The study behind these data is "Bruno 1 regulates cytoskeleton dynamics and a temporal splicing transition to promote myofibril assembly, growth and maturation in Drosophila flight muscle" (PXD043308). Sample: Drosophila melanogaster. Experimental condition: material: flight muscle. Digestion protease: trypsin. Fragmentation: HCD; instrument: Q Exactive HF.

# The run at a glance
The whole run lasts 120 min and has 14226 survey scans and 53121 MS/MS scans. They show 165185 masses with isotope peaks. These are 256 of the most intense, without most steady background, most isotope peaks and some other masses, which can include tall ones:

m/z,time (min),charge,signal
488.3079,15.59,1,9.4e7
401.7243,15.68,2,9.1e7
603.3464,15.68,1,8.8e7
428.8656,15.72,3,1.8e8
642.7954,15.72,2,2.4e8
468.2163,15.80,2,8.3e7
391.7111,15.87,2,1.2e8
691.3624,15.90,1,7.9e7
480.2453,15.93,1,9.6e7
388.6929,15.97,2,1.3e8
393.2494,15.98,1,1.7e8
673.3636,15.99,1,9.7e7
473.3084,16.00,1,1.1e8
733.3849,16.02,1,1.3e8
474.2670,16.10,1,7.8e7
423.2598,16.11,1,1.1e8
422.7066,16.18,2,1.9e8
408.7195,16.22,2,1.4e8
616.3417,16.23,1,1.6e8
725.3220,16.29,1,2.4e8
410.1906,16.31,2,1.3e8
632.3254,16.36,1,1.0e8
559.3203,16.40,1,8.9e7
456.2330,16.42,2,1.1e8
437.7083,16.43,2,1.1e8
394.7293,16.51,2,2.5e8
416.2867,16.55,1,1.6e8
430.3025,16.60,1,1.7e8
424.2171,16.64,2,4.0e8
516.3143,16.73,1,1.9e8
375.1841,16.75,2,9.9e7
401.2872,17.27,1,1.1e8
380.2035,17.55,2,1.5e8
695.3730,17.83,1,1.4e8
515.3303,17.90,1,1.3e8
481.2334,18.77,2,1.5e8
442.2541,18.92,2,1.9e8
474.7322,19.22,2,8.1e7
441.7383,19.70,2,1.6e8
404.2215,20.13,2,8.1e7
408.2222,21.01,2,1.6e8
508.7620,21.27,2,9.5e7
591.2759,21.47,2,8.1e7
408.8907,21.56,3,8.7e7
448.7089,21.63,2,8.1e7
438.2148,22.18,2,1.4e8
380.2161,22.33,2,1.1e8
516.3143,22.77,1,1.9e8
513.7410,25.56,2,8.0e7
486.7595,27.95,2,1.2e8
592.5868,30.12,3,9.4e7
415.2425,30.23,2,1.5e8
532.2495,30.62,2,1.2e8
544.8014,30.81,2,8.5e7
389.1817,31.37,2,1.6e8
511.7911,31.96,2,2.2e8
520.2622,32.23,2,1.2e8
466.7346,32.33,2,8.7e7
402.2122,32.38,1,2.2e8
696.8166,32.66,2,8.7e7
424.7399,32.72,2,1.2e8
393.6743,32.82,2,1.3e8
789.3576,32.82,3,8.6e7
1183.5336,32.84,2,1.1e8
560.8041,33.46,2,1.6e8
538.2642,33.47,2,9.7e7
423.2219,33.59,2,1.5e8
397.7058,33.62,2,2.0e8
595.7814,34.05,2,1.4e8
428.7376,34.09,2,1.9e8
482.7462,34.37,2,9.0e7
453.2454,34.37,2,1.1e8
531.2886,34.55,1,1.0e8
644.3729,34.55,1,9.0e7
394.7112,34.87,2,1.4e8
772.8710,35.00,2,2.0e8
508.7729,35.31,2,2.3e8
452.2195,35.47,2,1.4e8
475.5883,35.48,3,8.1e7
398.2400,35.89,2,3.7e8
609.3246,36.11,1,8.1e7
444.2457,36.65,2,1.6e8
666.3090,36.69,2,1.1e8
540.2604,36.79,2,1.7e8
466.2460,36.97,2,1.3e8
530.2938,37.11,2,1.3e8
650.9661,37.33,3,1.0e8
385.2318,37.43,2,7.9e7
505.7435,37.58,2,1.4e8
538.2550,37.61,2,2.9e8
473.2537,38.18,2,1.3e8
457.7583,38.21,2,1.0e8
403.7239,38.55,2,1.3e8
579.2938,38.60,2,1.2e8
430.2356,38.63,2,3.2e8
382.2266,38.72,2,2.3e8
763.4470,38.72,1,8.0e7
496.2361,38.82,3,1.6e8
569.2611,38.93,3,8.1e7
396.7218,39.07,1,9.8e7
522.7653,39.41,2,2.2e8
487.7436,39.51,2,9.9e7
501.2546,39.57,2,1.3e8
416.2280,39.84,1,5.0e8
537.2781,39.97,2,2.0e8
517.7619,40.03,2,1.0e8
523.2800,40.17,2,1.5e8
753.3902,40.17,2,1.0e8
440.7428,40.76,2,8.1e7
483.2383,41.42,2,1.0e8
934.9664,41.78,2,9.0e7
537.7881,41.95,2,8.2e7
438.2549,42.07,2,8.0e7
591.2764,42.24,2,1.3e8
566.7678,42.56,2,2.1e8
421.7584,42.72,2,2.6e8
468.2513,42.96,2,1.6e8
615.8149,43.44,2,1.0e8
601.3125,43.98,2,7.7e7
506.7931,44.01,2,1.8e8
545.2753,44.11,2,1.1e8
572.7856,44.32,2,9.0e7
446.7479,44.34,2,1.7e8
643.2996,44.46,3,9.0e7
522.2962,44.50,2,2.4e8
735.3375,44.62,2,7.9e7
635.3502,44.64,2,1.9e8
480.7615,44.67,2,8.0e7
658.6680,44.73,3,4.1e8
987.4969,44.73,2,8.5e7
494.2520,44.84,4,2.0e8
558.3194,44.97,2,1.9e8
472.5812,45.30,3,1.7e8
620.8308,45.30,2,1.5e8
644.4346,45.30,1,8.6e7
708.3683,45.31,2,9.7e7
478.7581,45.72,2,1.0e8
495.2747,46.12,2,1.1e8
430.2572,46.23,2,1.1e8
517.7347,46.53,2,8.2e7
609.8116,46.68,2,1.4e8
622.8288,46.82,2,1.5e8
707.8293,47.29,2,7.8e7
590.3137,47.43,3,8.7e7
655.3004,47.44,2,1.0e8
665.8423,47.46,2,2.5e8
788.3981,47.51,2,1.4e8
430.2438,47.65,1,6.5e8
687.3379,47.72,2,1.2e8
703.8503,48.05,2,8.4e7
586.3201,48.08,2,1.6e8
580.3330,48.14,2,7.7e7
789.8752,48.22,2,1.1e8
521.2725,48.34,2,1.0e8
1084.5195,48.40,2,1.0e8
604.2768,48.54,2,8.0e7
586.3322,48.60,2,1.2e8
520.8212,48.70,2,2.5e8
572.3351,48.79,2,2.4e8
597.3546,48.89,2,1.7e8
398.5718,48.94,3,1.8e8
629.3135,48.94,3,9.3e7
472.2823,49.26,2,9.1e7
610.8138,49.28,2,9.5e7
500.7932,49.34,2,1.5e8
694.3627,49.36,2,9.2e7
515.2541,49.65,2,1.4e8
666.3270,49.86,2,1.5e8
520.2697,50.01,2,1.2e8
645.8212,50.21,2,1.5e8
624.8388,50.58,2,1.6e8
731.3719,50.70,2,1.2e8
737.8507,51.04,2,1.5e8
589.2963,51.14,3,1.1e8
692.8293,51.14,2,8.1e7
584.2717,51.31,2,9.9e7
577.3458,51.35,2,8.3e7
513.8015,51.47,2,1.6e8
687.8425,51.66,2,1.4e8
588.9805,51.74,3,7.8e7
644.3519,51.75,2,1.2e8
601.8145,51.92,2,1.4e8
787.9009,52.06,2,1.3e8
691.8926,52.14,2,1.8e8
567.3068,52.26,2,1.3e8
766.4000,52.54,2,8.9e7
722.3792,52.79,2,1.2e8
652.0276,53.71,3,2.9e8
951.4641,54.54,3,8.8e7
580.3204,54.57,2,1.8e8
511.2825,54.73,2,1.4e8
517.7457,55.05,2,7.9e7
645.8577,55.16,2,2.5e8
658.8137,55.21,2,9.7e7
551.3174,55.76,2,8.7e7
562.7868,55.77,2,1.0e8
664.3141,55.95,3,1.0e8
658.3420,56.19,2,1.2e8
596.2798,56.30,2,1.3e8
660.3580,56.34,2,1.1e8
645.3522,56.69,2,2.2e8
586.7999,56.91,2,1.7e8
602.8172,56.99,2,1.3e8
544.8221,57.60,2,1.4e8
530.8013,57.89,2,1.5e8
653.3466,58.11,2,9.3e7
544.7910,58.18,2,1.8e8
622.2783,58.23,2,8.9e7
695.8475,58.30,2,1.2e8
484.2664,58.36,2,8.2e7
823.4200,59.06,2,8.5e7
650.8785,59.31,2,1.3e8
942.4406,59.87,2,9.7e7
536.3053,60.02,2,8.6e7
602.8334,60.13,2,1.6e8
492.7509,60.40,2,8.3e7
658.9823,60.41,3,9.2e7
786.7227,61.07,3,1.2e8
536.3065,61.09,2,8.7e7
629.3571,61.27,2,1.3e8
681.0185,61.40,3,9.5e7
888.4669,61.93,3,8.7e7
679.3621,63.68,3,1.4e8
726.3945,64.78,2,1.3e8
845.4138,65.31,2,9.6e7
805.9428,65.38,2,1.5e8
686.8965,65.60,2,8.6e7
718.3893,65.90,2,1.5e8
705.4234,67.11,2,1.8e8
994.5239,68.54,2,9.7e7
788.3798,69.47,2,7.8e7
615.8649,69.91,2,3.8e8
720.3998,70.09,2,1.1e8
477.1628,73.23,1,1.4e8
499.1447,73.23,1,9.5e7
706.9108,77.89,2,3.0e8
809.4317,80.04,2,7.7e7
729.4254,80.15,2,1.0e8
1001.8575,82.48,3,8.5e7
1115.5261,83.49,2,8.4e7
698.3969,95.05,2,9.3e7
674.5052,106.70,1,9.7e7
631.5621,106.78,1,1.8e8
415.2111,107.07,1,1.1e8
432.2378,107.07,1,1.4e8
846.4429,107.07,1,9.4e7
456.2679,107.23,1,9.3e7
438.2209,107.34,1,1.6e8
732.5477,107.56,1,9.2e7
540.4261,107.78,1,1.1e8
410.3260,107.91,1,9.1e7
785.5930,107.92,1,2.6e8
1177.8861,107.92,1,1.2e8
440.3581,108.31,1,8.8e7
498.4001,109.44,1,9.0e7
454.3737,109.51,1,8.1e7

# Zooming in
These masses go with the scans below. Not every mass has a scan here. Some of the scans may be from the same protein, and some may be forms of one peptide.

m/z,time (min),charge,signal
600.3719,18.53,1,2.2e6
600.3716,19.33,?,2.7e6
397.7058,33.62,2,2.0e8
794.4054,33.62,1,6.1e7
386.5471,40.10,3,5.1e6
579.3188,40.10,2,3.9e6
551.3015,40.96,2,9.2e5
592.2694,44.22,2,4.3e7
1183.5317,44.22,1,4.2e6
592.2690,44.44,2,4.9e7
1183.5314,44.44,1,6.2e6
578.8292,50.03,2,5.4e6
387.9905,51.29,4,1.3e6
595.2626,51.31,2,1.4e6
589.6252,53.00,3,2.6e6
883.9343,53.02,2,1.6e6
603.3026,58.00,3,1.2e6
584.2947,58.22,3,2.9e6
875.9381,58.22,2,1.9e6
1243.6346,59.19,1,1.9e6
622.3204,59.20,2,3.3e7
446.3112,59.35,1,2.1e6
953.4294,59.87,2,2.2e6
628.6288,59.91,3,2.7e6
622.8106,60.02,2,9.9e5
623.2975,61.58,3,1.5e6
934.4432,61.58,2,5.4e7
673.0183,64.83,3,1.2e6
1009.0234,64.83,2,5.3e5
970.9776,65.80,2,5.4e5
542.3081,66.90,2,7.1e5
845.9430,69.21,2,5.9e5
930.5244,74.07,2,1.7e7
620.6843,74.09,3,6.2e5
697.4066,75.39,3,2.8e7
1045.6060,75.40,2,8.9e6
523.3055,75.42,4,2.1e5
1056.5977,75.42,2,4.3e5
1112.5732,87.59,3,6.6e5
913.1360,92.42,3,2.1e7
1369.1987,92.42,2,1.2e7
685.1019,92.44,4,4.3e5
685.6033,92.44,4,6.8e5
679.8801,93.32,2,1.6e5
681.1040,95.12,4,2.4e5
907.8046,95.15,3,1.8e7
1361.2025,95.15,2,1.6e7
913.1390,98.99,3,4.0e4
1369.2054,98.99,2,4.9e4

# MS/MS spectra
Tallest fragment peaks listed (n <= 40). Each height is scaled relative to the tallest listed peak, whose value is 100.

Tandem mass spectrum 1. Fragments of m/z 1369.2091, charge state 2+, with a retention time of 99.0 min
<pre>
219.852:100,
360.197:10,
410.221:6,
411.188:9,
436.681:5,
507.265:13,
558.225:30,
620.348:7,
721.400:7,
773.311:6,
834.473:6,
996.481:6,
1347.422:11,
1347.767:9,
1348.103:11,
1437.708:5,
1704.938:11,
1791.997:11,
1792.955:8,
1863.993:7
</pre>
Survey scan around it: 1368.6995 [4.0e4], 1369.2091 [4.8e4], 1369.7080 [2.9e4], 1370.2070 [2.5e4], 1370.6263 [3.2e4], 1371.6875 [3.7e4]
Proposed peptides: {"ELDAM[+15.9949]LGEASGPINFTQLLTLFANR": "90%"}
From: Myosin regulatory light chain 2 (Mlc2, P18432)
Annotated peaks: 360.197 y3, 411.188 b4-H2O, 507.265 y4, 558.225 b5-H2O, 620.348 y5, 721.400 y6, 834.473 y7, 1704.938 y15

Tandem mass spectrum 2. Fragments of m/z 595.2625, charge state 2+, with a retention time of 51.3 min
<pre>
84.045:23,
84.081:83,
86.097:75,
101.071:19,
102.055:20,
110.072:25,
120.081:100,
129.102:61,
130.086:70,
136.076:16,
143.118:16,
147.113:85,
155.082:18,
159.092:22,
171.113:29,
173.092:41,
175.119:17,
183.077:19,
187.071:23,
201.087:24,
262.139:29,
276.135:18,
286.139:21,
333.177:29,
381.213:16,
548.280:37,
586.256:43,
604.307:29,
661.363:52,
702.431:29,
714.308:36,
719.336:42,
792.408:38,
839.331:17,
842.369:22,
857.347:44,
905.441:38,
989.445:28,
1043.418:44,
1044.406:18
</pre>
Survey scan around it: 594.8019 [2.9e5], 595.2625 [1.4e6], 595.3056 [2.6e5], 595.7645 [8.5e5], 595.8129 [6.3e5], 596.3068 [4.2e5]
Proposed peptides: {"EAFQLMDADK + a sodium ion in place of a proton (+21.982 Da) (site open)": "90%"}
From: Myosin regulatory light chain 2 (Mlc2, P18432)
Annotated peaks: 84.045 immonium E-H2O, 84.081 immonium K-NH3, 86.097 immonium L/I, 101.071 immonium Q, 102.055 a1, 120.081 immonium F, 129.102 y1-H2O, 130.086 y1-NH3, 147.113 y1, 173.092 a2, 183.077 b2-H2O, 187.071 internal AD, 201.087 b2, 262.139 y2, 276.135 internal FQ, 333.177 y3, 586.256 precursor-H2O(2+), 714.308 y6, 839.331 b7-H2O, 842.369 y7, 857.347 b7, 989.445 y8, 1043.418 b9

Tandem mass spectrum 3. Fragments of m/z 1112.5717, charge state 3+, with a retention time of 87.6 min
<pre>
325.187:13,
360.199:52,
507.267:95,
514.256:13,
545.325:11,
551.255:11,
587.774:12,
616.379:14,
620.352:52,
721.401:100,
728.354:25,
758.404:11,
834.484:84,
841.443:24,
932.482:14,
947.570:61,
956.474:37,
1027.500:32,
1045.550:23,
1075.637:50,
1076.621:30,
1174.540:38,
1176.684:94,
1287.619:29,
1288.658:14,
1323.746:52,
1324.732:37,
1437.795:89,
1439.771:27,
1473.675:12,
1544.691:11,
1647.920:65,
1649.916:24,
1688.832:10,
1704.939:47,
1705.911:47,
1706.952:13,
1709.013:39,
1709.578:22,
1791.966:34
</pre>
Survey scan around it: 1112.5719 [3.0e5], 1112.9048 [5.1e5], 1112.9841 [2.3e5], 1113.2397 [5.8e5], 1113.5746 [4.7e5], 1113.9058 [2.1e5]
Against scan 1, this peptide measures about 598.29 Da heavier. The peaks in common include scan 1's y3, y4, y5, y6, y7 and y15.
Proposed peptides: {"IANDK[+57.0215]ELDAM[+15.9949]LGEASGPINFTQLLTLFANR": "55%", "IANDKE[+57.0215]LDAM[+15.9949]LGEASGPINFTQLLTLFANR": "10%", "[+57.0215]-IANDKELDAM[+15.9949]LGEASGPINFTQLLTLFANR": "5%"}
From: Myosin regulatory light chain 2 (Mlc2, P18432), if the peptide is right
Annotated peaks, assuming the first: 325.187 internal PIN, 360.199 y3, 507.267 y4, 514.256 b9(2+), 587.774 b10(2+), 620.352 y5, 721.401 y6, 728.354 b6, 834.484 y7, 841.443 b7, 947.570 y8, 956.474 b8, 1027.500 b9, 1075.637 y9, 1174.540 b10, 1176.684 y10, 1287.619 b11, 1323.746 y11, 1437.795 y12, 1473.675 b13, 1647.920 y14, 1704.939 y15, 1791.966 y16

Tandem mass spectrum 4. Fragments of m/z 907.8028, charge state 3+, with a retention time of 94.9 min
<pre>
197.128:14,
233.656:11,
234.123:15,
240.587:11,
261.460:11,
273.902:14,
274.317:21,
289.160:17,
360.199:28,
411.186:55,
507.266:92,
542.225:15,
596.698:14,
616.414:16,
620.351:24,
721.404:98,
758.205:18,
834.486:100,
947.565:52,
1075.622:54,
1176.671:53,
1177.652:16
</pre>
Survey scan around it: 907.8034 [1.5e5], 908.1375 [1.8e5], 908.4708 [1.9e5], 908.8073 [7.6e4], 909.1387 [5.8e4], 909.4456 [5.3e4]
Compared with scan 1, this peptide measures about 16.02 Da lighter. The peaks in common include that scan's y3, y4, y5, y6 and y7.
Proposed peptides: {"ELDAMLGEASGPINFTQLLTLFANR": "90%"}
From: Myosin regulatory light chain 2 (Mlc2, P18432)
Annotated peaks: 289.160 y2, 360.199 y3, 411.186 b4-H2O, 507.266 y4, 542.225 b5-H2O, 620.351 y5, 721.404 y6, 834.486 y7, 947.565 y8, 1075.622 y9, 1176.671 y10

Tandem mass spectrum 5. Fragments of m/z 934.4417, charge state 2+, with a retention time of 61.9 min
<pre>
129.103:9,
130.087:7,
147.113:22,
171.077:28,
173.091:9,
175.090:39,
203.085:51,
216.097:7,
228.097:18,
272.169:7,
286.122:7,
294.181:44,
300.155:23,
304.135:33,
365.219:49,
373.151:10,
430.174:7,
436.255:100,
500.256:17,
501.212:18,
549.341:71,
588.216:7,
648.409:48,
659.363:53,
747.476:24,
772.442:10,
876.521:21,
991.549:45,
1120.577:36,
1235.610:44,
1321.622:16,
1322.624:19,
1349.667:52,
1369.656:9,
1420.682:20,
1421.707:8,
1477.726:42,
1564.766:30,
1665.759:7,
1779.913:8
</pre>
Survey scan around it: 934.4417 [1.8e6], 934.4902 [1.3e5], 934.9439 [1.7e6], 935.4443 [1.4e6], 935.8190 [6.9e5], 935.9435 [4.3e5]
Proposed peptides: {"MATSGANDEDEVVIAAFK": "99%"}
From: Myosin regulatory light chain 2 (Mlc2, P18432)
Annotated peaks: 129.103 y1-H2O, 130.087 y1-NH3, 147.113 y1, 173.091 internal AT, 175.090 a2, 203.085 b2, 216.097 internal SGA, 286.122 b3-H2O, 294.181 y2, 304.135 b3, 365.219 y3, 373.151 b4-H2O, 430.174 b5-H2O, 436.255 y4, 501.212 b6-H2O, 549.341 y5, 648.409 y6, 747.476 y7, 876.521 y8, 991.549 y9, 1120.577 y10, 1235.610 y11, 1349.667 y12, 1420.682 y13, 1477.726 y14, 1564.766 y15

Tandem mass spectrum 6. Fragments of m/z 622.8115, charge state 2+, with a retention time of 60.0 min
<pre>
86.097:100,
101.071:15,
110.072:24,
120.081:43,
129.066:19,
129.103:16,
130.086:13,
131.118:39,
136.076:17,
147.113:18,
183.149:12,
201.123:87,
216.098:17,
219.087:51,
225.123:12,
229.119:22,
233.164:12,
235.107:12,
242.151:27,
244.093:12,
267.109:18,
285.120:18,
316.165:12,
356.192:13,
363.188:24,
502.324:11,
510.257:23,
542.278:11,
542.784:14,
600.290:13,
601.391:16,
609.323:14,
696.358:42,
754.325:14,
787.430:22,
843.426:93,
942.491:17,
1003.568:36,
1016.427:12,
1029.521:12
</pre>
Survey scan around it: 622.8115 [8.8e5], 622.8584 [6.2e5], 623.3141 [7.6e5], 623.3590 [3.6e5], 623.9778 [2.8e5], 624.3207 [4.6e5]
Proposed peptides: {"AGSSVFSVFSQ[+0.9840]K": "98%"}
From: Myosin regulatory light chain 2 (Mlc2, P18432)
Annotated peaks: 101.071 a2, 120.081 immonium F, 129.066 b2, 129.103 y1-H2O, 130.086 y1-NH3, 147.113 y1, 216.098 b3, 285.120 b4-H2O, 363.188 y3, 510.257 y4, 609.323 y5, 696.358 y6, 843.426 y7, 942.491 y8, 1029.521 y9

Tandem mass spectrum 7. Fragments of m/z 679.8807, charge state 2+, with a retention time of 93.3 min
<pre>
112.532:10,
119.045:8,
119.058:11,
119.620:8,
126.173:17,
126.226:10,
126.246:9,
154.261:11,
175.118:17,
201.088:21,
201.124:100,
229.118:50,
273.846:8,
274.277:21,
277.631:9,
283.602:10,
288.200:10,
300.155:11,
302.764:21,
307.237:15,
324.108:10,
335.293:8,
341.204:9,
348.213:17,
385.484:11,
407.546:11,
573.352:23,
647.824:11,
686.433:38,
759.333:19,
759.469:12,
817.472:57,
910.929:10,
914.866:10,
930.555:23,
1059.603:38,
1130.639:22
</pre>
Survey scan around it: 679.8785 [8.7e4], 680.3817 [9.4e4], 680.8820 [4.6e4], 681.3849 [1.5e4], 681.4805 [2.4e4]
Proposed peptides: {"DLAELMIWVLR": "99%"}
From: Probable GDP-L-fucose synthase (Gmer, Q9W1X8)
Annotated peaks: 175.118 y1, 201.088 internal AE, 201.124 a2, 229.118 b2, 288.200 y2, 300.155 b3, 573.352 y4, 686.433 y5, 817.472 y6, 930.555 y7, 1059.603 y8, 1130.639 y9

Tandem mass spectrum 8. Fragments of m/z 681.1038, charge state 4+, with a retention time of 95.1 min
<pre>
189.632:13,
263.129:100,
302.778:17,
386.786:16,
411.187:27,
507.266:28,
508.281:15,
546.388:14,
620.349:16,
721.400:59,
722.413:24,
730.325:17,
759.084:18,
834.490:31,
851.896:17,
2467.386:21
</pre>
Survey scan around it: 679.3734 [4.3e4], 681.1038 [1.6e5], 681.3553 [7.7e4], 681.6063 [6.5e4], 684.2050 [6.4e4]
The same neutral mass as scan 4, in a different charge state and at about the same time. Recurring here: scan 4's y4, y5, y6 and y7.
Proposed peptides: {"ELDAMLGEASGPINFTQLLTLFANR": "60%"}
From: Myosin regulatory light chain 2 (Mlc2, P18432), if the peptide is right
Annotated peaks: 411.187 b4-H2O, 507.266 y4, 620.349 y5, 721.400 y6, 834.490 y7

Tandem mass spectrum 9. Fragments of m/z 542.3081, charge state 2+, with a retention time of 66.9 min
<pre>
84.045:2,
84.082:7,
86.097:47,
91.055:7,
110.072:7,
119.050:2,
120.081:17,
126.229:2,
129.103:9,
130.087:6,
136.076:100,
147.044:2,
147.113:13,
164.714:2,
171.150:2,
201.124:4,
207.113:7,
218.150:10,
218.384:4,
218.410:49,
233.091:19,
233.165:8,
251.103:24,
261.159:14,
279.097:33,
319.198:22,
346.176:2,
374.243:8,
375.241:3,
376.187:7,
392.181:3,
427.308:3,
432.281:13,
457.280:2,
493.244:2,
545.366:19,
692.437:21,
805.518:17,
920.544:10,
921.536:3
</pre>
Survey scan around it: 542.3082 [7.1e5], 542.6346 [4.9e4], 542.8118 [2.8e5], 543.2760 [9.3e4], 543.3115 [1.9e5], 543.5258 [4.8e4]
Proposed peptides: {"YDLFLLTAK": "99%"}
From: Ubiquitin-conjugating enzyme E2-22 kDa (Ubc4, P52486)
Annotated peaks: 84.082 immonium K-NH3, 86.097 immonium L/I, 120.081 immonium F, 129.103 y1-H2O, 130.087 y1-NH3, 136.076 immonium Y, 147.113 y1, 201.124 y2-NH3, 218.150 y2, 233.165 internal LF-CO, 251.103 a2, 261.159 internal LF, 279.097 b2, 319.198 y3, 374.243 internal LFL, 376.187 internal DLF, 392.181 b3, 432.281 y4, 545.366 y5, 692.437 y6, 805.518 y7, 920.544 y8

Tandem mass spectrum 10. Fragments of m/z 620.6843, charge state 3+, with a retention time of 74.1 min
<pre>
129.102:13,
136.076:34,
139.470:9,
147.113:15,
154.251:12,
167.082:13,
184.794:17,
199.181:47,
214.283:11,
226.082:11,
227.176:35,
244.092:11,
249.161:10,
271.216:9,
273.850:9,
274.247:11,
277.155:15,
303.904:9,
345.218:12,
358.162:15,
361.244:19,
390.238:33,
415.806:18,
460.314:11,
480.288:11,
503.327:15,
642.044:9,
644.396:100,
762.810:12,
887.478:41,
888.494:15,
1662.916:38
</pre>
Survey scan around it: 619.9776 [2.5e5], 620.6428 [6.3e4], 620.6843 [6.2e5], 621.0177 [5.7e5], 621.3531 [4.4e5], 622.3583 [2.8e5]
Proposed peptides: {"LLYLLDEINEPSVTLK": "99%"}
From: Cytochrome c oxidase subunit 2 (mt:CoII, P00408)
Annotated peaks: 129.102 y1-H2O, 136.076 immonium Y, 147.113 y1, 199.181 a2, 226.082 internal NE-H2O, 227.176 b2, 244.092 internal NE, 249.161 internal LY-CO, 277.155 internal LY, 358.162 internal LDE, 361.244 y3, 390.238 b3, 460.314 y4, 503.327 b4, 644.396 y6, 887.478 y8

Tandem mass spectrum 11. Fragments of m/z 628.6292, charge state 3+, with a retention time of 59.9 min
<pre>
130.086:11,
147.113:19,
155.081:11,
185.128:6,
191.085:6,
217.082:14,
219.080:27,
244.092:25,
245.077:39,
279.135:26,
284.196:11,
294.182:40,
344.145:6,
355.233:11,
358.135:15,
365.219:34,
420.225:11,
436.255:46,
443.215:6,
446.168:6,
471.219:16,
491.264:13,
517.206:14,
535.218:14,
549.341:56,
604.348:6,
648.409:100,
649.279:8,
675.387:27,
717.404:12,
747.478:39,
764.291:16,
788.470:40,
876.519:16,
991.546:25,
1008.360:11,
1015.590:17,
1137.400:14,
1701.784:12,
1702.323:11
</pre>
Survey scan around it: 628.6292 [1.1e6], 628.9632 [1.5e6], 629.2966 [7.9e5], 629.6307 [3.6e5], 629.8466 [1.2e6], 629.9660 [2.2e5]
Relative to scan 5, the neutral mass is about 16.00 Da heavier. Shared peaks include scan 5's y2, y3, y4, y5, y6, y7, y8 and y9. Moved by the same mass: that scan's b2 to 219.080.
Proposed peptides: {"M[+15.9949]ATSGANDEDEVVIAAFK": "99%"}
From: Myosin regulatory light chain 2 (Mlc2, P18432)
Annotated peaks: 130.086 y1-NH3, 147.113 y1, 155.081 b2-CH4SO, 185.128 internal IA, 191.085 a2, 217.082 internal DE-CO, 219.080 b2, 245.077 internal DE, 284.196 internal VIA, 294.182 y2, 344.145 internal DEV, 355.233 internal VIAA, 358.135 internal GAND, 365.219 y3, 436.255 y4, 443.215 internal DEVV, 446.168 b5-H2O, 471.219 b6-CH4SO, 517.206 b6-H2O, 535.218 b6, 549.341 y5, 648.409 y6, 747.478 y7, 764.291 b8, 876.519 y8, 991.546 y9, 1008.360 b10, 1137.400 b11

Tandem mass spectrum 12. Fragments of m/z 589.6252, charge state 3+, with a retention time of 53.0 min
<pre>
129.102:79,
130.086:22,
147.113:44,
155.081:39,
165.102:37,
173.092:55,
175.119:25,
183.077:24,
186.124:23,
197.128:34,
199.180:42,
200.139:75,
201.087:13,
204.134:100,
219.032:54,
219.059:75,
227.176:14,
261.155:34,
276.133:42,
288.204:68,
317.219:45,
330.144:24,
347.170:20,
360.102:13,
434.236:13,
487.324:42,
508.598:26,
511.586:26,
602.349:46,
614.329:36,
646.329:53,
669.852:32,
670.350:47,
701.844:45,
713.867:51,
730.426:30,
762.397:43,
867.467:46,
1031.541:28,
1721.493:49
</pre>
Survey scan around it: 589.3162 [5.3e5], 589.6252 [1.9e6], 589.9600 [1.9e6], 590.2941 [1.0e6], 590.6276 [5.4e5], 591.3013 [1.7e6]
Proposed peptides: {"EAFQLM[+15.9949]DADKDGIIGK": "99%"}
From: Myosin regulatory light chain 2 (Mlc2, P18432)
Annotated peaks: 129.102 y1-H2O, 130.086 y1-NH3, 147.113 y1, 173.092 a2, 183.077 b2-H2O, 186.124 y2-H2O, 201.087 b2, 204.134 y2, 317.219 y3, 330.144 b3-H2O, 347.170 internal AFQ, 487.324 y5, 602.349 y6, 614.329 y12-CH4SO(2+), 646.329 y12(2+), 701.844 y13-NH3(2+), 1031.541 y10

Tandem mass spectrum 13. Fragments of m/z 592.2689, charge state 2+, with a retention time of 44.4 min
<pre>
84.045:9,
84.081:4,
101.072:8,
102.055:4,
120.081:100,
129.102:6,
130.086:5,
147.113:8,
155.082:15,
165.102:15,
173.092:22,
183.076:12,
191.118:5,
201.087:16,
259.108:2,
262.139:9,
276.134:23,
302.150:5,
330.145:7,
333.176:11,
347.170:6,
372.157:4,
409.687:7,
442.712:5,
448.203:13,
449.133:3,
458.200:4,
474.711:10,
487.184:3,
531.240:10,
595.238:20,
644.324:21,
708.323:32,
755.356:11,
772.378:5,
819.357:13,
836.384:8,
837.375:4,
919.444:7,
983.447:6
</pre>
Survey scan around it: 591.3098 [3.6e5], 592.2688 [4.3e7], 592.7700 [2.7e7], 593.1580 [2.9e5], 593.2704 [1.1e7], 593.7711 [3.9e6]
Compared with scan 12, the neutral mass is about 583.33 Da lighter. Shared peaks include that scan's b2 and y1. Moved by the same mass: scan 12's y10 to 448.203 (y4 here).
Proposed peptides: {"EAFQLM[+15.9949]DADK": "99%"}
From: Myosin regulatory light chain 2 (Mlc2, P18432)
Annotated peaks: 84.045 immonium E-H2O, 84.081 immonium K-NH3, 101.072 immonium Q, 102.055 a1, 120.081 immonium F, 129.102 y1-H2O, 130.086 y1-NH3, 147.113 y1, 173.092 a2, 183.076 b2-H2O, 201.087 b2, 262.139 y2, 276.134 internal FQ, 330.145 b3-H2O, 333.176 y3, 347.170 internal AFQ, 409.687 y7-H2O(2+), 448.203 y4, 449.133 internal M[+15.9949]DAD, 458.200 b4-H2O, 531.240 y5-CH4SO, 595.238 y5, 644.324 y6-CH4SO, 708.323 y6, 772.378 y7-CH4SO, 819.357 y7-NH3, 836.384 y7, 919.444 y8-CH4SO, 983.447 y8

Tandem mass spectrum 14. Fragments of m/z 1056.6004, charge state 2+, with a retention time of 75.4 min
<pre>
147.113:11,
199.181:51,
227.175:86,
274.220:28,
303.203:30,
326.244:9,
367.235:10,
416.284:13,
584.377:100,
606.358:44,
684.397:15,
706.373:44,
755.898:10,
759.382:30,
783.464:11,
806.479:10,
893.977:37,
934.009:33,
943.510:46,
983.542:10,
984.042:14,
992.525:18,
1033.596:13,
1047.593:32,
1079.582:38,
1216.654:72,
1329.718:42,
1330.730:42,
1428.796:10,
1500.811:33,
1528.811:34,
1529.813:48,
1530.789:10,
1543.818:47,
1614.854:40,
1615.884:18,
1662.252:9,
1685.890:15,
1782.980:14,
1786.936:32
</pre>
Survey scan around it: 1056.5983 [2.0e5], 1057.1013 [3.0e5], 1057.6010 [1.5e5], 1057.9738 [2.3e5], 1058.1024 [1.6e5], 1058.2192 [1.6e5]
Proposed peptides: none found

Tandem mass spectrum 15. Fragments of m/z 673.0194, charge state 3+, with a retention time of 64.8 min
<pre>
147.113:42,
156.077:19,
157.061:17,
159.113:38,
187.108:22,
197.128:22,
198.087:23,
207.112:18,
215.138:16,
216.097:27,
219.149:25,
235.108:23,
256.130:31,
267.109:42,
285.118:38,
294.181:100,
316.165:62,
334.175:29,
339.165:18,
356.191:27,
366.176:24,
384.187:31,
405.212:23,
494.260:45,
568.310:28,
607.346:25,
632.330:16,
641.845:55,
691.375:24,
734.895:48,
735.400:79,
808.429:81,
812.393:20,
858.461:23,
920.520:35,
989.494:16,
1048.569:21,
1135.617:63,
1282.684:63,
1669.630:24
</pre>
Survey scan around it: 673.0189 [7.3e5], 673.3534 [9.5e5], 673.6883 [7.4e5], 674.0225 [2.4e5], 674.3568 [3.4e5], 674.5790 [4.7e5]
Against scan 6, this peptide measures about 772.43 Da heavier. Shared peaks include that scan's b3 and y1. Moved by the same mass: scan 6's y3 to 1135.617 (y9 here), y4 to 1282.684 (y10 here).
Proposed peptides: {"AGSSVFSVFSQK[+57.0215]QIAEFK": "90%"}
From: Myosin regulatory light chain 2 (Mlc2, P18432)
Annotated peaks: 147.113 y1, 159.113 internal SV-CO, 187.108 internal SV, 198.087 b3-H2O, 207.112 internal FS-CO, 216.097 b3, 235.108 internal FS, 285.118 b4-H2O, 294.181 y2, 316.165 internal SVF-H2O, 334.175 internal SVF, 384.187 b5-H2O, 405.212 y3-H2O, 494.260 y4, 568.310 y9(2+), 607.346 y5, 641.845 y10(2+), 691.375 y11(2+), 734.895 y12(2+), 735.400 y6, 808.429 y13(2+), 920.520 y7, 1048.569 y8, 1135.617 y9, 1282.684 y10

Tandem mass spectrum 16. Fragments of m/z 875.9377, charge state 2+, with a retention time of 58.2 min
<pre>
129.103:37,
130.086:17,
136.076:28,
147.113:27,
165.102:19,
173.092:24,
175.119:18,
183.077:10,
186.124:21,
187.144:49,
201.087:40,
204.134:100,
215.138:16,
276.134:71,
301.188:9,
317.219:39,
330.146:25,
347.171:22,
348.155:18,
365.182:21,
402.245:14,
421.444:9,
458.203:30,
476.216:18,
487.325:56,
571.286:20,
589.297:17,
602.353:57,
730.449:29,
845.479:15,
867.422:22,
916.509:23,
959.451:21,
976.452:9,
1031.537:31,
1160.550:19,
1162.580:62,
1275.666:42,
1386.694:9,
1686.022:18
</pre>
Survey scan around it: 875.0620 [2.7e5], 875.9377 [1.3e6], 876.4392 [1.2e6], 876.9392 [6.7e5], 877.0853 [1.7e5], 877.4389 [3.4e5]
Compared with scan 12, the neutral mass is about 15.99 Da lighter. The peaks in common include scan 12's b2, y1, y2, y3, y5, y6 and y10.
Proposed peptides: {"EAFQLMDADKDGIIGK": "99%"}
From: Myosin regulatory light chain 2 (Mlc2, P18432)
Annotated peaks: 129.103 y1-H2O, 130.086 y1-NH3, 147.113 y1, 173.092 a2, 183.077 b2-H2O, 186.124 y2-H2O, 201.087 b2, 204.134 y2, 276.134 internal FQ, 317.219 y3, 330.146 b3-H2O, 347.171 internal AFQ, 348.155 b3, 458.203 b4-H2O, 476.216 b4, 487.325 y5, 571.286 b5-H2O, 589.297 b5, 602.353 y6, 730.449 y7, 845.479 y8, 867.422 precursor-NH3(2+), 916.509 y9, 1031.537 y10, 1162.580 y11, 1275.666 y12, 1386.694 y13-NH3

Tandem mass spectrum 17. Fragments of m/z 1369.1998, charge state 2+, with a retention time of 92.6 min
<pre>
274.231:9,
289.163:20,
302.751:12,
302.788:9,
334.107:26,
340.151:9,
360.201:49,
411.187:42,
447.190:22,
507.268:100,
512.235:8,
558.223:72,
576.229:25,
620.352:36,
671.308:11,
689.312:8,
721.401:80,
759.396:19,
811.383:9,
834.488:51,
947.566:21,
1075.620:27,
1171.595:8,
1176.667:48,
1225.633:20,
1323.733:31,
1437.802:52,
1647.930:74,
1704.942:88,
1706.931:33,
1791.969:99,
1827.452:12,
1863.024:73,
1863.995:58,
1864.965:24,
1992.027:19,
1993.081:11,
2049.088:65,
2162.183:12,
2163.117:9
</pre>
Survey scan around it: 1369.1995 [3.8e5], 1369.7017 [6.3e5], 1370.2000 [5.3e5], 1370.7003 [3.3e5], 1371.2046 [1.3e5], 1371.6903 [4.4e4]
Same precursor as scan 1, but 6 min earlier. The peaks in common include that scan's y3, y4, y5, y6, y7 and y15.
Proposed peptides: {"ELDAM[+15.9949]LGEASGPINFTQLLTLFANR": "99%"}
From: Myosin regulatory light chain 2 (Mlc2, P18432)
Annotated peaks: 289.163 y2, 334.107 internal DAM[+15.9949], 340.151 b3-H2O, 360.201 y3, 411.187 b4-H2O, 447.190 internal LDAM[+15.9949], 507.268 y4, 512.235 b5-CH4SO, 558.223 b5-H2O, 576.229 b5, 620.352 y5, 671.308 b6-H2O, 689.312 b6, 721.401 y6, 811.383 b8-CH4SO, 834.488 y7, 947.566 y8, 1075.620 y9, 1176.667 y10, 1323.733 y11, 1437.802 y12, 1647.930 y14, 1704.942 y15, 1791.969 y16, 1863.024 y17, 1992.027 y18, 2049.088 y19, 2162.183 y20

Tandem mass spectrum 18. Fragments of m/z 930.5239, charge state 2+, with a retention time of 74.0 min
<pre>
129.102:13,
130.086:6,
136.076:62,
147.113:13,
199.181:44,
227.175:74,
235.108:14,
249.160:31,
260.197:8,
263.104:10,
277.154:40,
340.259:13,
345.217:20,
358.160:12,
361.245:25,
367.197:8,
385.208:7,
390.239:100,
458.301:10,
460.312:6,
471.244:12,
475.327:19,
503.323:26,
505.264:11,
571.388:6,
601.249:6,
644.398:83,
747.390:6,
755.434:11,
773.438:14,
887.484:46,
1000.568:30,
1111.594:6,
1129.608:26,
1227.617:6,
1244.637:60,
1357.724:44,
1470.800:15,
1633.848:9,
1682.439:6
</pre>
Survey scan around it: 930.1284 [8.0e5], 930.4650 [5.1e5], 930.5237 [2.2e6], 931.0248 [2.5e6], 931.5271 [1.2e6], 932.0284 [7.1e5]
The same neutral mass as scan 10, at another charge and at about the same time. Shared peaks include scan 10's b2, b3, b4, y1, y3, y4, y6 and y8.
Proposed peptides: {"LLYLLDEINEPSVTLK": "99%"}
From: Cytochrome c oxidase subunit 2 (mt:CoII, P00408)
Annotated peaks: 129.102 y1-H2O, 130.086 y1-NH3, 136.076 immonium Y, 147.113 y1, 199.181 a2, 227.175 b2, 249.160 internal LY-CO, 260.197 y2, 277.154 internal LY, 358.160 internal LDE, 361.245 y3, 385.208 internal PSVT, 390.239 b3, 460.312 y4, 471.244 internal LLDE, 475.327 a4, 503.323 b4, 505.264 internal YLLD, 644.398 y6, 755.434 y7-H2O, 773.438 y7, 887.484 y8, 1000.568 y9, 1111.594 y10-H2O, 1129.608 y10, 1227.617 y11-NH3, 1244.637 y11, 1357.724 y12, 1470.800 y13

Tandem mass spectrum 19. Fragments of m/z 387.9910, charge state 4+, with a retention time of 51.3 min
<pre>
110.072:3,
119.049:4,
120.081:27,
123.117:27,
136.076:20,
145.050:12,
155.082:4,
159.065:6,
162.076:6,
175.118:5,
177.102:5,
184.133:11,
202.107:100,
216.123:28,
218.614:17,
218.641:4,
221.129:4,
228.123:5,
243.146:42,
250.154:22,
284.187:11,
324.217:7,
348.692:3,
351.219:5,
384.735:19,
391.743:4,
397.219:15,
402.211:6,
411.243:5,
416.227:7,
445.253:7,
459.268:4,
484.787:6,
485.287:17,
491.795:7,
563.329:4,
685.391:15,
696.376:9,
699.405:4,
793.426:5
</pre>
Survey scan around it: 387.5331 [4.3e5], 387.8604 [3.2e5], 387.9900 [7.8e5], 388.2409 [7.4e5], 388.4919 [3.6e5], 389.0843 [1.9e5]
Proposed peptides: not identified

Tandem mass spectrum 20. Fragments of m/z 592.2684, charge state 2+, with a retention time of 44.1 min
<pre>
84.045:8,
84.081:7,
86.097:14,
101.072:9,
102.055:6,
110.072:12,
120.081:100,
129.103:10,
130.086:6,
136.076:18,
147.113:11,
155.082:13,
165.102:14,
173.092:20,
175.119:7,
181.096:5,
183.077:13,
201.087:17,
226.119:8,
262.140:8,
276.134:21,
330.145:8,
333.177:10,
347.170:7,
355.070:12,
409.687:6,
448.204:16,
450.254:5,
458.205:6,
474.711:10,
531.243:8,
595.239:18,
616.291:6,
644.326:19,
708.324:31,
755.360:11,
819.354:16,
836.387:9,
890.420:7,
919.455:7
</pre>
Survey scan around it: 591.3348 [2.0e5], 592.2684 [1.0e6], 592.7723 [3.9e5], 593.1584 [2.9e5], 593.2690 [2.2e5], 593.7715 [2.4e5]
Same precursor as scan 13 and at about the same time. The peaks in common include that scan's b2, y1, y2, y3, y4, y5, y6 and y7.
Proposed peptides: {"EAFQLM[+15.9949]DADK": "99%"}
From: Myosin regulatory light chain 2 (Mlc2, P18432)
Annotated peaks: 84.045 immonium E-H2O, 84.081 immonium K-NH3, 86.097 immonium L/I, 101.072 immonium Q, 102.055 a1, 120.081 immonium F, 129.103 y1-H2O, 130.086 y1-NH3, 147.113 y1, 173.092 a2, 183.077 b2-H2O, 201.087 b2, 262.140 y2, 276.134 internal FQ, 330.145 b3-H2O, 333.177 y3, 347.170 internal AFQ, 409.687 y7-H2O(2+), 448.204 y4, 458.205 b4-H2O, 531.243 y5-CH4SO, 595.239 y5, 644.326 y6-CH4SO, 708.324 y6, 819.354 y7-NH3, 836.387 y7, 919.455 y8-CH4SO

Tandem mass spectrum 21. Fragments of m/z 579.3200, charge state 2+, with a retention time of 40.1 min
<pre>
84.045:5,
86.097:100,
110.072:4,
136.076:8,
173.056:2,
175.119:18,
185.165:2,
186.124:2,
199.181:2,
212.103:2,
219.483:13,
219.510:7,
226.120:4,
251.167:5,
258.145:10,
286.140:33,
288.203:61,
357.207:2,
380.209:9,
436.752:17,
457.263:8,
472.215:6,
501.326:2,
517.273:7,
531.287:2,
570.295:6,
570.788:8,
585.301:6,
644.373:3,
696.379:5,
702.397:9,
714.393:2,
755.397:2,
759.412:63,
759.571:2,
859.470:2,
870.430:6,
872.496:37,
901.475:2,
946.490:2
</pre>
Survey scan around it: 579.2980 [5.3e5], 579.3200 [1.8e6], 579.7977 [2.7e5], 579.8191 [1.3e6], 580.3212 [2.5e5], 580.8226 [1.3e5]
Proposed peptides: {"DGIIGK[+57.0215]NDLR": "90%"}
From: Myosin regulatory light chain 2 (Mlc2, P18432)
Annotated peaks: 86.097 immonium L/I, 173.056 b2, 175.119 y1, 258.145 a3, 286.140 b3, 288.203 y2, 380.209 y6(2+), 436.752 y7(2+), 472.215 internal GK[+57.0215]ND, 517.273 y4, 702.397 y5, 759.412 y6, 870.430 b8, 872.496 y7

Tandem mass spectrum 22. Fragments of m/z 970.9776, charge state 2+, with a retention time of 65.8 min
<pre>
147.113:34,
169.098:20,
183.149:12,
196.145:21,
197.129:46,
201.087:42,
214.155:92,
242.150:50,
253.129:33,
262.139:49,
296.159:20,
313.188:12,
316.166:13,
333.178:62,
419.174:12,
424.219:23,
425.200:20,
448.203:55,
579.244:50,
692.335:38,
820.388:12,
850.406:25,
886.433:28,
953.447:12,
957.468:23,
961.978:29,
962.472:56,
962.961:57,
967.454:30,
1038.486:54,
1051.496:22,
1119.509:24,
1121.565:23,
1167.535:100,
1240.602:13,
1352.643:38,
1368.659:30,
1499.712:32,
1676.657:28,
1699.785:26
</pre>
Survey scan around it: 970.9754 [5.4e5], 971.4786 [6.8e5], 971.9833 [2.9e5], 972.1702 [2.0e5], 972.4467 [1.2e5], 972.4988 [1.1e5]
Against scan 2, this peptide measures about 751.43 Da heavier. Shared peaks include that scan's y1, y2 and y3.
Proposed peptides: {"QIAEFK[+57.0215]EAFQLMDADK": "90%"}
From: Myosin regulatory light chain 2 (Mlc2, P18432)
Annotated peaks: 147.113 y1, 201.087 internal AE, 214.155 a2, 242.150 b2, 262.139 y2, 296.159 b3-NH3, 313.188 b3, 333.178 y3, 424.219 b4-H2O, 425.200 b4-NH3, 448.203 y4, 579.244 y5, 692.335 y6, 820.388 y7, 850.406 y14(2+), 886.433 b7-NH3, 957.468 b8-NH3, 961.978 precursor-H2O(2+), 962.472 precursor-NH3(2+), 967.454 y8, 1038.486 y9, 1121.565 b9, 1167.535 y10, 1352.643 y11, 1499.712 y12, 1699.785 y14

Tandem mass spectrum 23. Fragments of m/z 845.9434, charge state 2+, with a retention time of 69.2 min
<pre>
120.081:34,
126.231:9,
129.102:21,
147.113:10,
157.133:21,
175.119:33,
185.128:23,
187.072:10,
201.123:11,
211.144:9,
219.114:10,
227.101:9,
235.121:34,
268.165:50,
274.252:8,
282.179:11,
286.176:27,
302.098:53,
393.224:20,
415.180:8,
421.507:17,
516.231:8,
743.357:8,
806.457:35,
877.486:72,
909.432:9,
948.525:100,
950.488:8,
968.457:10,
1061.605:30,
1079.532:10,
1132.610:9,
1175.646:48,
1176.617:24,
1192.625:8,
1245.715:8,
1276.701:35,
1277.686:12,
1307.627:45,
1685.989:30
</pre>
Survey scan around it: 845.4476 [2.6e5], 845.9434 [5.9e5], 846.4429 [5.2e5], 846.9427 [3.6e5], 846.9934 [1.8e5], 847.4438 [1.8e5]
Proposed peptides: {"DADLTNLAATQALFAR": "99%"}
From: Probable GDP-L-fucose synthase (Gmer, Q9W1X8)
Annotated peaks: 120.081 immonium F, 157.133 internal LA-CO, 175.119 y1, 185.128 internal LA, 187.072 b2, 219.114 internal FA, 302.098 b3, 393.224 y3, 415.180 b4, 516.231 b5, 743.357 b7, 806.457 y7, 877.486 y8, 948.525 y9, 968.457 b10-H2O, 1061.605 y10, 1175.646 y11, 1276.701 y12

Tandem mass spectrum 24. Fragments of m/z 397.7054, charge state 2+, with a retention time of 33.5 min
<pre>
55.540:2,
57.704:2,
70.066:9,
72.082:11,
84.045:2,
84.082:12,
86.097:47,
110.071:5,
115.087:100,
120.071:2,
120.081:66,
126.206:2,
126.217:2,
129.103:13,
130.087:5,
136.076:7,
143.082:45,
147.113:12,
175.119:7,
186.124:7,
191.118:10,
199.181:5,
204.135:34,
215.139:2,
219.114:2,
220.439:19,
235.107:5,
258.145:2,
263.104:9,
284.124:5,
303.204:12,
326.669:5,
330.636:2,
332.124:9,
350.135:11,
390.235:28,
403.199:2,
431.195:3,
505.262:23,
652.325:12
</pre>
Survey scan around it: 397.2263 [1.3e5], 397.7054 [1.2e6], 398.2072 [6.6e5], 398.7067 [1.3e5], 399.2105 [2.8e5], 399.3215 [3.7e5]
Proposed peptides: {"AAFDSVGK": "99%"}
From: Myosin regulatory light chain 2 (Mlc2, P18432)
Annotated peaks: 72.082 immonium V, 84.082 immonium K-NH3, 115.087 a2, 120.081 immonium F, 129.103 y1-H2O, 130.087 y1-NH3, 143.082 b2, 147.113 y1, 186.124 y2-H2O, 191.118 internal AF-CO, 204.135 y2, 219.114 internal AF, 235.107 internal FD-CO, 263.104 internal FD, 303.204 y3, 326.669 y6(2+), 332.124 internal FDS-H2O, 350.135 internal FDS, 390.235 y4, 505.262 y5, 652.325 y6

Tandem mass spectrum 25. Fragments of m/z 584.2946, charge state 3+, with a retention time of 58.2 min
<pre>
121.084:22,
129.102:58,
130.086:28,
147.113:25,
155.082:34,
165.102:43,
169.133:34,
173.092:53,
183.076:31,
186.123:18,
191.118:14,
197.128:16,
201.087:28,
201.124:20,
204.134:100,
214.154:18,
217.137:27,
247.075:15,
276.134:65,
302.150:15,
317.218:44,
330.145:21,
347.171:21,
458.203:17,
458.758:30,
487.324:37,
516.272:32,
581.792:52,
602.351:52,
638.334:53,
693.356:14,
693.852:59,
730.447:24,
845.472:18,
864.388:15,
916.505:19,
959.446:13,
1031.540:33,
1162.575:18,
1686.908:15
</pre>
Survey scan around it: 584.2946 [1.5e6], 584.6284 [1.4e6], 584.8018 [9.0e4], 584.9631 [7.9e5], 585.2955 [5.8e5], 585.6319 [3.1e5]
Same neutral mass as scan 16, at another charge and at about the same time. Shared peaks include that scan's y3, y5, y6, y7, y8, y9, y10 and y11.
Proposed peptides: {"EAFQLMDADKDGIIGK": "99%"}
From: Myosin regulatory light chain 2 (Mlc2, P18432)
Annotated peaks: 129.102 y1-H2O, 130.086 y1-NH3, 147.113 y1, 173.092 a2, 183.076 b2-H2O, 186.123 y2-H2O, 201.087 b2, 204.134 y2, 247.075 internal MD, 276.134 internal FQ, 317.218 y3, 330.145 b3-H2O, 347.171 internal AFQ, 458.203 b4-H2O, 458.758 y9(2+), 487.324 y5, 516.272 y10(2+), 581.792 y11(2+), 602.351 y6, 638.334 y12(2+), 693.356 y13-H2O(2+), 693.852 y13-NH3(2+), 730.447 y7, 845.472 y8, 916.505 y9, 1031.540 y10, 1162.575 y11

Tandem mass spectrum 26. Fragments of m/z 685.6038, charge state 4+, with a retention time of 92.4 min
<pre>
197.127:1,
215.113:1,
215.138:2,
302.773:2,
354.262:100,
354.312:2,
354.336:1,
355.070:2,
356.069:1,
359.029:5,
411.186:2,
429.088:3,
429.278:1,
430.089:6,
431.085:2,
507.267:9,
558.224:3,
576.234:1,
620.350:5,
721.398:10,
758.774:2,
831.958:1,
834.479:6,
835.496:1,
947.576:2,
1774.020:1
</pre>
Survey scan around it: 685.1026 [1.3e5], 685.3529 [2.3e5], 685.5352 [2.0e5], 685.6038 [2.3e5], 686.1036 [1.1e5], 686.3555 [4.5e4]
Proposed peptides: {"ELDAM[+15.9949]LGEASGPINFTQLLTLFANR picked at isotope +2": "85%"}
From: Myosin regulatory light chain 2 (Mlc2, P18432)
Annotated peaks: 215.138 a2, 411.186 b4-H2O, 507.267 y4, 558.224 b5-H2O, 576.234 b5, 620.350 y5, 721.398 y6, 834.479 y7, 947.576 y8

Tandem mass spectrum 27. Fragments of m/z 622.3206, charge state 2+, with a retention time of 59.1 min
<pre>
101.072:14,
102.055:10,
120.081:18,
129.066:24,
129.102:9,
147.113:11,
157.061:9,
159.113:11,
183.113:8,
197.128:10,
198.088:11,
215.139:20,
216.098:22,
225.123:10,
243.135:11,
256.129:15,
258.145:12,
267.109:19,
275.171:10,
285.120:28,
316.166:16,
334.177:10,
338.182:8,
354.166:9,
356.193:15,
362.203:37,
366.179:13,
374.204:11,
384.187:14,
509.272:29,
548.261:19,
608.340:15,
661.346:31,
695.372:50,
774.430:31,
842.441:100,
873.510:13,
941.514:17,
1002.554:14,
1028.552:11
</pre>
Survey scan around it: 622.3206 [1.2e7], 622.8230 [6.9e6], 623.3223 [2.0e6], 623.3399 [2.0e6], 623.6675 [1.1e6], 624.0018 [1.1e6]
Against scan 6, the neutral mass is about 0.98 Da lighter. Shared peaks include that scan's b2, b3 and y1. Moved by the same mass: scan 6's y3 to 362.203, y4 to 509.272, y5 to 608.340, y6 to 695.372, y7 to 842.441.
Proposed peptides: {"AGSSVFSVFSQK": "99%"}
From: Myosin regulatory light chain 2 (Mlc2, P18432)
Annotated peaks: 101.072 a2, 120.081 immonium F, 129.066 b2, 129.102 y1-H2O, 147.113 y1, 198.088 b3-H2O, 216.098 b3, 258.145 y2-NH3, 275.171 y2, 285.120 b4-H2O, 316.166 internal SVF-H2O, 334.177 internal SVF, 362.203 y3, 384.187 b5-H2O, 509.272 y4, 608.340 y5, 695.372 y6, 842.441 y7, 941.514 y8, 1028.552 y9

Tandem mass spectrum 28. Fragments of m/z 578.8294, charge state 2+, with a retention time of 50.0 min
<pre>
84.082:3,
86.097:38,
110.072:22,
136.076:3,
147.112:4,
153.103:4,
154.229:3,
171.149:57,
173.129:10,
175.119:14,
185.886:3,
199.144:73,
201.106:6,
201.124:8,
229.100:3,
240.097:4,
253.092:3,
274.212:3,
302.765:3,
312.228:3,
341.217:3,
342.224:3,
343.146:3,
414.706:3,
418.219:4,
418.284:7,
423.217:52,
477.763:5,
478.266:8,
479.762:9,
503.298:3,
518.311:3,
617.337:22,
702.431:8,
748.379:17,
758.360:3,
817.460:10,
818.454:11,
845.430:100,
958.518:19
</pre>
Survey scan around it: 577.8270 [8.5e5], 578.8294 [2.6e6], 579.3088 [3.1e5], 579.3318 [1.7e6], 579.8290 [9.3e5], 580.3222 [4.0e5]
Proposed peptides: {"VVLPMNSQIR": "99%"}
From: Cytochrome c oxidase subunit 2 (mt:CoII, P00408)
Annotated peaks: 86.097 immonium L/I, 171.149 a2, 175.119 y1, 199.144 b2, 201.106 internal PM-CO, 229.100 internal PM, 312.228 b3, 343.146 internal PMN, 414.706 y7-NH3(2+), 423.217 y7(2+), 479.762 y8(2+), 503.298 y4, 617.337 y5, 748.379 y6, 845.430 y7, 958.518 y8

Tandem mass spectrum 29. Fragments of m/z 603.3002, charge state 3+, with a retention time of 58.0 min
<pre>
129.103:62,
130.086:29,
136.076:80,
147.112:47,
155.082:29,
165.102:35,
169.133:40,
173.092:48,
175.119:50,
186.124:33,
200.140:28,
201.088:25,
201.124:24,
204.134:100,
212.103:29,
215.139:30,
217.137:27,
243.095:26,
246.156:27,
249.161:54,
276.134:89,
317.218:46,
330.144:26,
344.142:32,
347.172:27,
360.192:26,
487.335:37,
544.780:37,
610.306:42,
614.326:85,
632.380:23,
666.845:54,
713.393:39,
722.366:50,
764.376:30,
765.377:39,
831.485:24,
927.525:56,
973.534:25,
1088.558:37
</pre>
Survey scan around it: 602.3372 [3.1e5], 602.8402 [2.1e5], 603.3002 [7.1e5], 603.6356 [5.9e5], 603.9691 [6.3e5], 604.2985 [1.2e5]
Relative to scan 25, this peptide measures about 57.02 Da heavier. Recurring here: that scan's b2, y1, y2 and y3. Shifted by that mass, divided by the ion's charge: scan 25's y9 to 973.534, y10 to 1088.558, y10(2+) to 544.780, y11(2+) to 610.306, y12(2+) to 666.845.
Proposed peptides: {"EAFQLMDADK[+57.0215]DGIIGK": "65%"}
From: Myosin regulatory light chain 2 (Mlc2, P18432), if the peptide is right
Annotated peaks: 129.103 y1-H2O, 130.086 y1-NH3, 147.112 y1, 173.092 a2, 186.124 y2-H2O, 201.088 b2, 204.134 y2, 317.218 y3, 330.144 b3-H2O, 347.172 internal AFQ, 544.780 y10(2+), 610.306 y11(2+), 666.845 y12(2+), 722.366 y13-NH3(2+), 973.534 y9, 1088.558 y10

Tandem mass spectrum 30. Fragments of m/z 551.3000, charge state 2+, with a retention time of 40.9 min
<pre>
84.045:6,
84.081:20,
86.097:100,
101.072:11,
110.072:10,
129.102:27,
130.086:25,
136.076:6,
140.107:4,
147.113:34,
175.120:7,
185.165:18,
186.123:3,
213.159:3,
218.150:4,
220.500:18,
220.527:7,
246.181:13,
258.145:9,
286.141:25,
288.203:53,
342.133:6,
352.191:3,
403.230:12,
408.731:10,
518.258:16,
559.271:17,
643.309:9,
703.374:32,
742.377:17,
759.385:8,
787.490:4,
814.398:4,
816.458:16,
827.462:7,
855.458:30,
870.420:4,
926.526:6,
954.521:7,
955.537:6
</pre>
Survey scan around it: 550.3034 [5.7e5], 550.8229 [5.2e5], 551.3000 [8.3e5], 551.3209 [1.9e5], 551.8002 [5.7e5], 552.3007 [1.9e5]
Compared with scan 21, the neutral mass is about 56.04 Da lighter. The peaks in common include scan 21's b3, y1 and y2. Shifted by that mass, divided by the ion's charge: scan 21's b8 to 814.398, y6 to 703.374, y6(2+) to 352.191, y7 to 816.458, y7(2+) to 408.731.
Proposed peptides: {"DGIIGKN[+0.9840]DLR": "99%"}
From: Myosin regulatory light chain 2 (Mlc2, P18432)
Annotated peaks: 84.081 immonium K-NH3, 86.097 immonium L/I, 175.120 y1, 186.123 internal GK, 258.145 a3, 286.141 b3, 288.203 y2, 352.191 y6(2+), 403.230 y3, 408.731 y7(2+), 518.258 y4, 703.374 y6, 814.398 b8, 816.458 y7

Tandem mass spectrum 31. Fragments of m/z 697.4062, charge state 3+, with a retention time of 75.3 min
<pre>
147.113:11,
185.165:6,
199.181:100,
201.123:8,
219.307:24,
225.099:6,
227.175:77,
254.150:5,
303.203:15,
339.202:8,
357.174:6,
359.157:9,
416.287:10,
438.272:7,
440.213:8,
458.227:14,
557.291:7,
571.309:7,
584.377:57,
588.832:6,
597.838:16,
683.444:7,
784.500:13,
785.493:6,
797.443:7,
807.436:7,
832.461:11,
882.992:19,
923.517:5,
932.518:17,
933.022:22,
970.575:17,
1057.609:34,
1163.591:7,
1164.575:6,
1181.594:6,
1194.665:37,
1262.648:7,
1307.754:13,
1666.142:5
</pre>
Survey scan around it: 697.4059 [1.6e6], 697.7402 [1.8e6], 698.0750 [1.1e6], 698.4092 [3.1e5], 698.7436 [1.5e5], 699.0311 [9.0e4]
Proposed peptides: {"ILVTAADVIHSWTVPALGVK": "99%"}
From: Cytochrome c oxidase subunit 2 (mt:CoII, P00408)
Annotated peaks: 147.113 y1, 199.181 a2, 201.123 internal VT, 225.099 internal HS, 227.175 b2, 303.203 y3, 339.202 internal PALG, 359.157 internal TAAD, 416.287 y4, 438.272 internal PALGV, 584.377 y6, 588.832 y11-H2O(2+), 597.838 y11(2+), 683.444 y7, 784.500 y8, 832.461 y16(2+), 882.992 y17(2+), 923.517 y18-H2O(2+), 932.518 y18(2+), 933.022 y18(2+) M+1, 970.575 y9, 1057.609 y10, 1194.665 y11, 1307.754 y12

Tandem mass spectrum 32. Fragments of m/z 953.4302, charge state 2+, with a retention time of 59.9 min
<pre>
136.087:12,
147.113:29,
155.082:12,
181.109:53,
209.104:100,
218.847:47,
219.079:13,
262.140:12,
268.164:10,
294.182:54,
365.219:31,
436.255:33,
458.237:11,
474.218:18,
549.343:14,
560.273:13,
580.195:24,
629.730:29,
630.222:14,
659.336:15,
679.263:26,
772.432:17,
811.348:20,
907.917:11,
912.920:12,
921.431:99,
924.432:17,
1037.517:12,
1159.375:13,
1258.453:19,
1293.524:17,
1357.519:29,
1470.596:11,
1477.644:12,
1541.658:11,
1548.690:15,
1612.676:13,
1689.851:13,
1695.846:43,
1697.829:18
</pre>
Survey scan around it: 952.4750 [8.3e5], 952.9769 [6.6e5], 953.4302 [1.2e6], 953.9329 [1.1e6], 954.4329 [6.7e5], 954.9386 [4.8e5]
Proposed peptides: {"M[+15.9949]ATSGANDEDEVVIAAFK plus a sodium ion in place of a proton (+21.982 Da), site not determined": "40%"}
From: Myosin regulatory light chain 2 (Mlc2, P18432), if the peptide is right
Annotated peaks: 147.113 y1, 155.082 b2-CH4SO, 219.079 b2, 294.182 y2, 365.219 y3, 436.255 y4, 549.343 y5, 921.431 precursor-CH4SO(2+), 1159.375 b11, 1258.453 b12, 1293.524 b13-CH4SO, 1357.519 b13, 1470.596 b14, 1477.644 b15-CH4SO, 1541.658 b15, 1548.690 b16-CH4SO, 1612.676 b16

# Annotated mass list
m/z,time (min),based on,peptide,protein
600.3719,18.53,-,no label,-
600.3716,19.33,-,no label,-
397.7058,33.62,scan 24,AAFDSVGK,Mlc2
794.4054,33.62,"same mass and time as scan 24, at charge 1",AAFDSVGK,Mlc2
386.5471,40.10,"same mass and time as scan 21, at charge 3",DGIIGK[+57.0215]NDLR,Mlc2
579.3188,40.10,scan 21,DGIIGK[+57.0215]NDLR,Mlc2
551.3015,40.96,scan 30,DGIIGKN[+0.9840]DLR,Mlc2
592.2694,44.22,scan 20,EAFQLM[+15.9949]DADK,Mlc2
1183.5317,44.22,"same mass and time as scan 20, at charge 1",EAFQLM[+15.9949]DADK,Mlc2
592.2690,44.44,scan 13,EAFQLM[+15.9949]DADK,Mlc2
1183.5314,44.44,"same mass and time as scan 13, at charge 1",EAFQLM[+15.9949]DADK,Mlc2
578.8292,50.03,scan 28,VVLPMNSQIR,mt:CoII
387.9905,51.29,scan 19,no label,-
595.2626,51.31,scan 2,EAFQLMDADK with a sodium ion in place of a proton (+21.982 Da) (unlocalised),Mlc2
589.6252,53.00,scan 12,EAFQLM[+15.9949]DADKDGIIGK,Mlc2
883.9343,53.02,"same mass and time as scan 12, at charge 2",EAFQLM[+15.9949]DADKDGIIGK,Mlc2
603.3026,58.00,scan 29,EAFQLMDADK[+57.0215]DGIIGK (uncertain),"Mlc2, if the peptide is right"
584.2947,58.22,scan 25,EAFQLMDADKDGIIGK,Mlc2
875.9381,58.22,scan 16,EAFQLMDADKDGIIGK,Mlc2
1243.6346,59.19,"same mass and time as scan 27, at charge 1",AGSSVFSVFSQK,Mlc2
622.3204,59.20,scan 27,AGSSVFSVFSQK,Mlc2
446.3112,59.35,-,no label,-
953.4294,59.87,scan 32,"M[+15.9949]ATSGANDEDEVVIAAFK and a sodium ion in place of a proton (+21.982 Da), position not fixed by the fragments (only a guess)","Mlc2, if the peptide is right"
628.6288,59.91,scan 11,M[+15.9949]ATSGANDEDEVVIAAFK,Mlc2
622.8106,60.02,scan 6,AGSSVFSVFSQ[+0.9840]K,Mlc2
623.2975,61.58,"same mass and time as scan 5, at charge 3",MATSGANDEDEVVIAAFK,Mlc2
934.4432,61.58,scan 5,MATSGANDEDEVVIAAFK,Mlc2
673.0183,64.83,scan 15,AGSSVFSVFSQK[+57.0215]QIAEFK,Mlc2
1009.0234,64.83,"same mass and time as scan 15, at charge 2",AGSSVFSVFSQK[+57.0215]QIAEFK,Mlc2
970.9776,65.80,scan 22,QIAEFK[+57.0215]EAFQLMDADK,Mlc2
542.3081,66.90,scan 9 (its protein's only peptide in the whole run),YDLFLLTAK,Ubc4 (rests on one peptide)
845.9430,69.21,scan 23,DADLTNLAATQALFAR,Gmer
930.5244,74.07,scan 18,LLYLLDEINEPSVTLK,mt:CoII
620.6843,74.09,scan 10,LLYLLDEINEPSVTLK,mt:CoII
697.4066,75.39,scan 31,ILVTAADVIHSWTVPALGVK,mt:CoII
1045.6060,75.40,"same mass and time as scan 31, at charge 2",ILVTAADVIHSWTVPALGVK,mt:CoII
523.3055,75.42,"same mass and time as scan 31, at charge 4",ILVTAADVIHSWTVPALGVK,mt:CoII
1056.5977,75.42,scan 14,no label,-
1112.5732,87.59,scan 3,IANDK[+57.0215]ELDAM[+15.9949]LGEASGPINFTQLLTLFANR (uncertain),"Mlc2, if the peptide is right"
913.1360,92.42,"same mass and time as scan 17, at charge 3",ELDAM[+15.9949]LGEASGPINFTQLLTLFANR,Mlc2
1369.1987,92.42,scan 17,ELDAM[+15.9949]LGEASGPINFTQLLTLFANR,Mlc2
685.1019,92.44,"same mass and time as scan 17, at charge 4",ELDAM[+15.9949]LGEASGPINFTQLLTLFANR,Mlc2
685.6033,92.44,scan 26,ELDAM[+15.9949]LGEASGPINFTQLLTLFANR picked at isotope +2,Mlc2
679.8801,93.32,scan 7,DLAELMIWVLR,Gmer
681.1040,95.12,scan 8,ELDAMLGEASGPINFTQLLTLFANR (uncertain),"Mlc2, if the peptide is right"
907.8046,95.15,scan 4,ELDAMLGEASGPINFTQLLTLFANR,Mlc2
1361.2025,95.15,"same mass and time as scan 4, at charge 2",ELDAMLGEASGPINFTQLLTLFANR,Mlc2
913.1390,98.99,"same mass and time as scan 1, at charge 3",ELDAM[+15.9949]LGEASGPINFTQLLTLFANR,Mlc2
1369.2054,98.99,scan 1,ELDAM[+15.9949]LGEASGPINFTQLLTLFANR,Mlc2

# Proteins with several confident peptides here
- Scans 1, 2, 4, 5, 6, 11, 12, 13, 15, 16, 17, 20, 21, 22, 24, 25, 26, 27 and 30: 9 peptides of Myosin regulatory light chain 2 (Mlc2, P18432). These scans cover residues 64-109 and 115-157 of its 222 residues. Scans 3, 8, 29 and 32 may belong here too.
- Scans 7 and 23: 2 peptides of Probable GDP-L-fucose synthase (Gmer, Q9W1X8). These scans cover residues 38-53 and 222-232 of its 321 residues.
- Scans 10, 18, 28 and 31: 3 peptides of Cytochrome c oxidase subunit 2 (mt:CoII, P00408). These scans cover residues 83-98 and 142-171 of its 228 residues.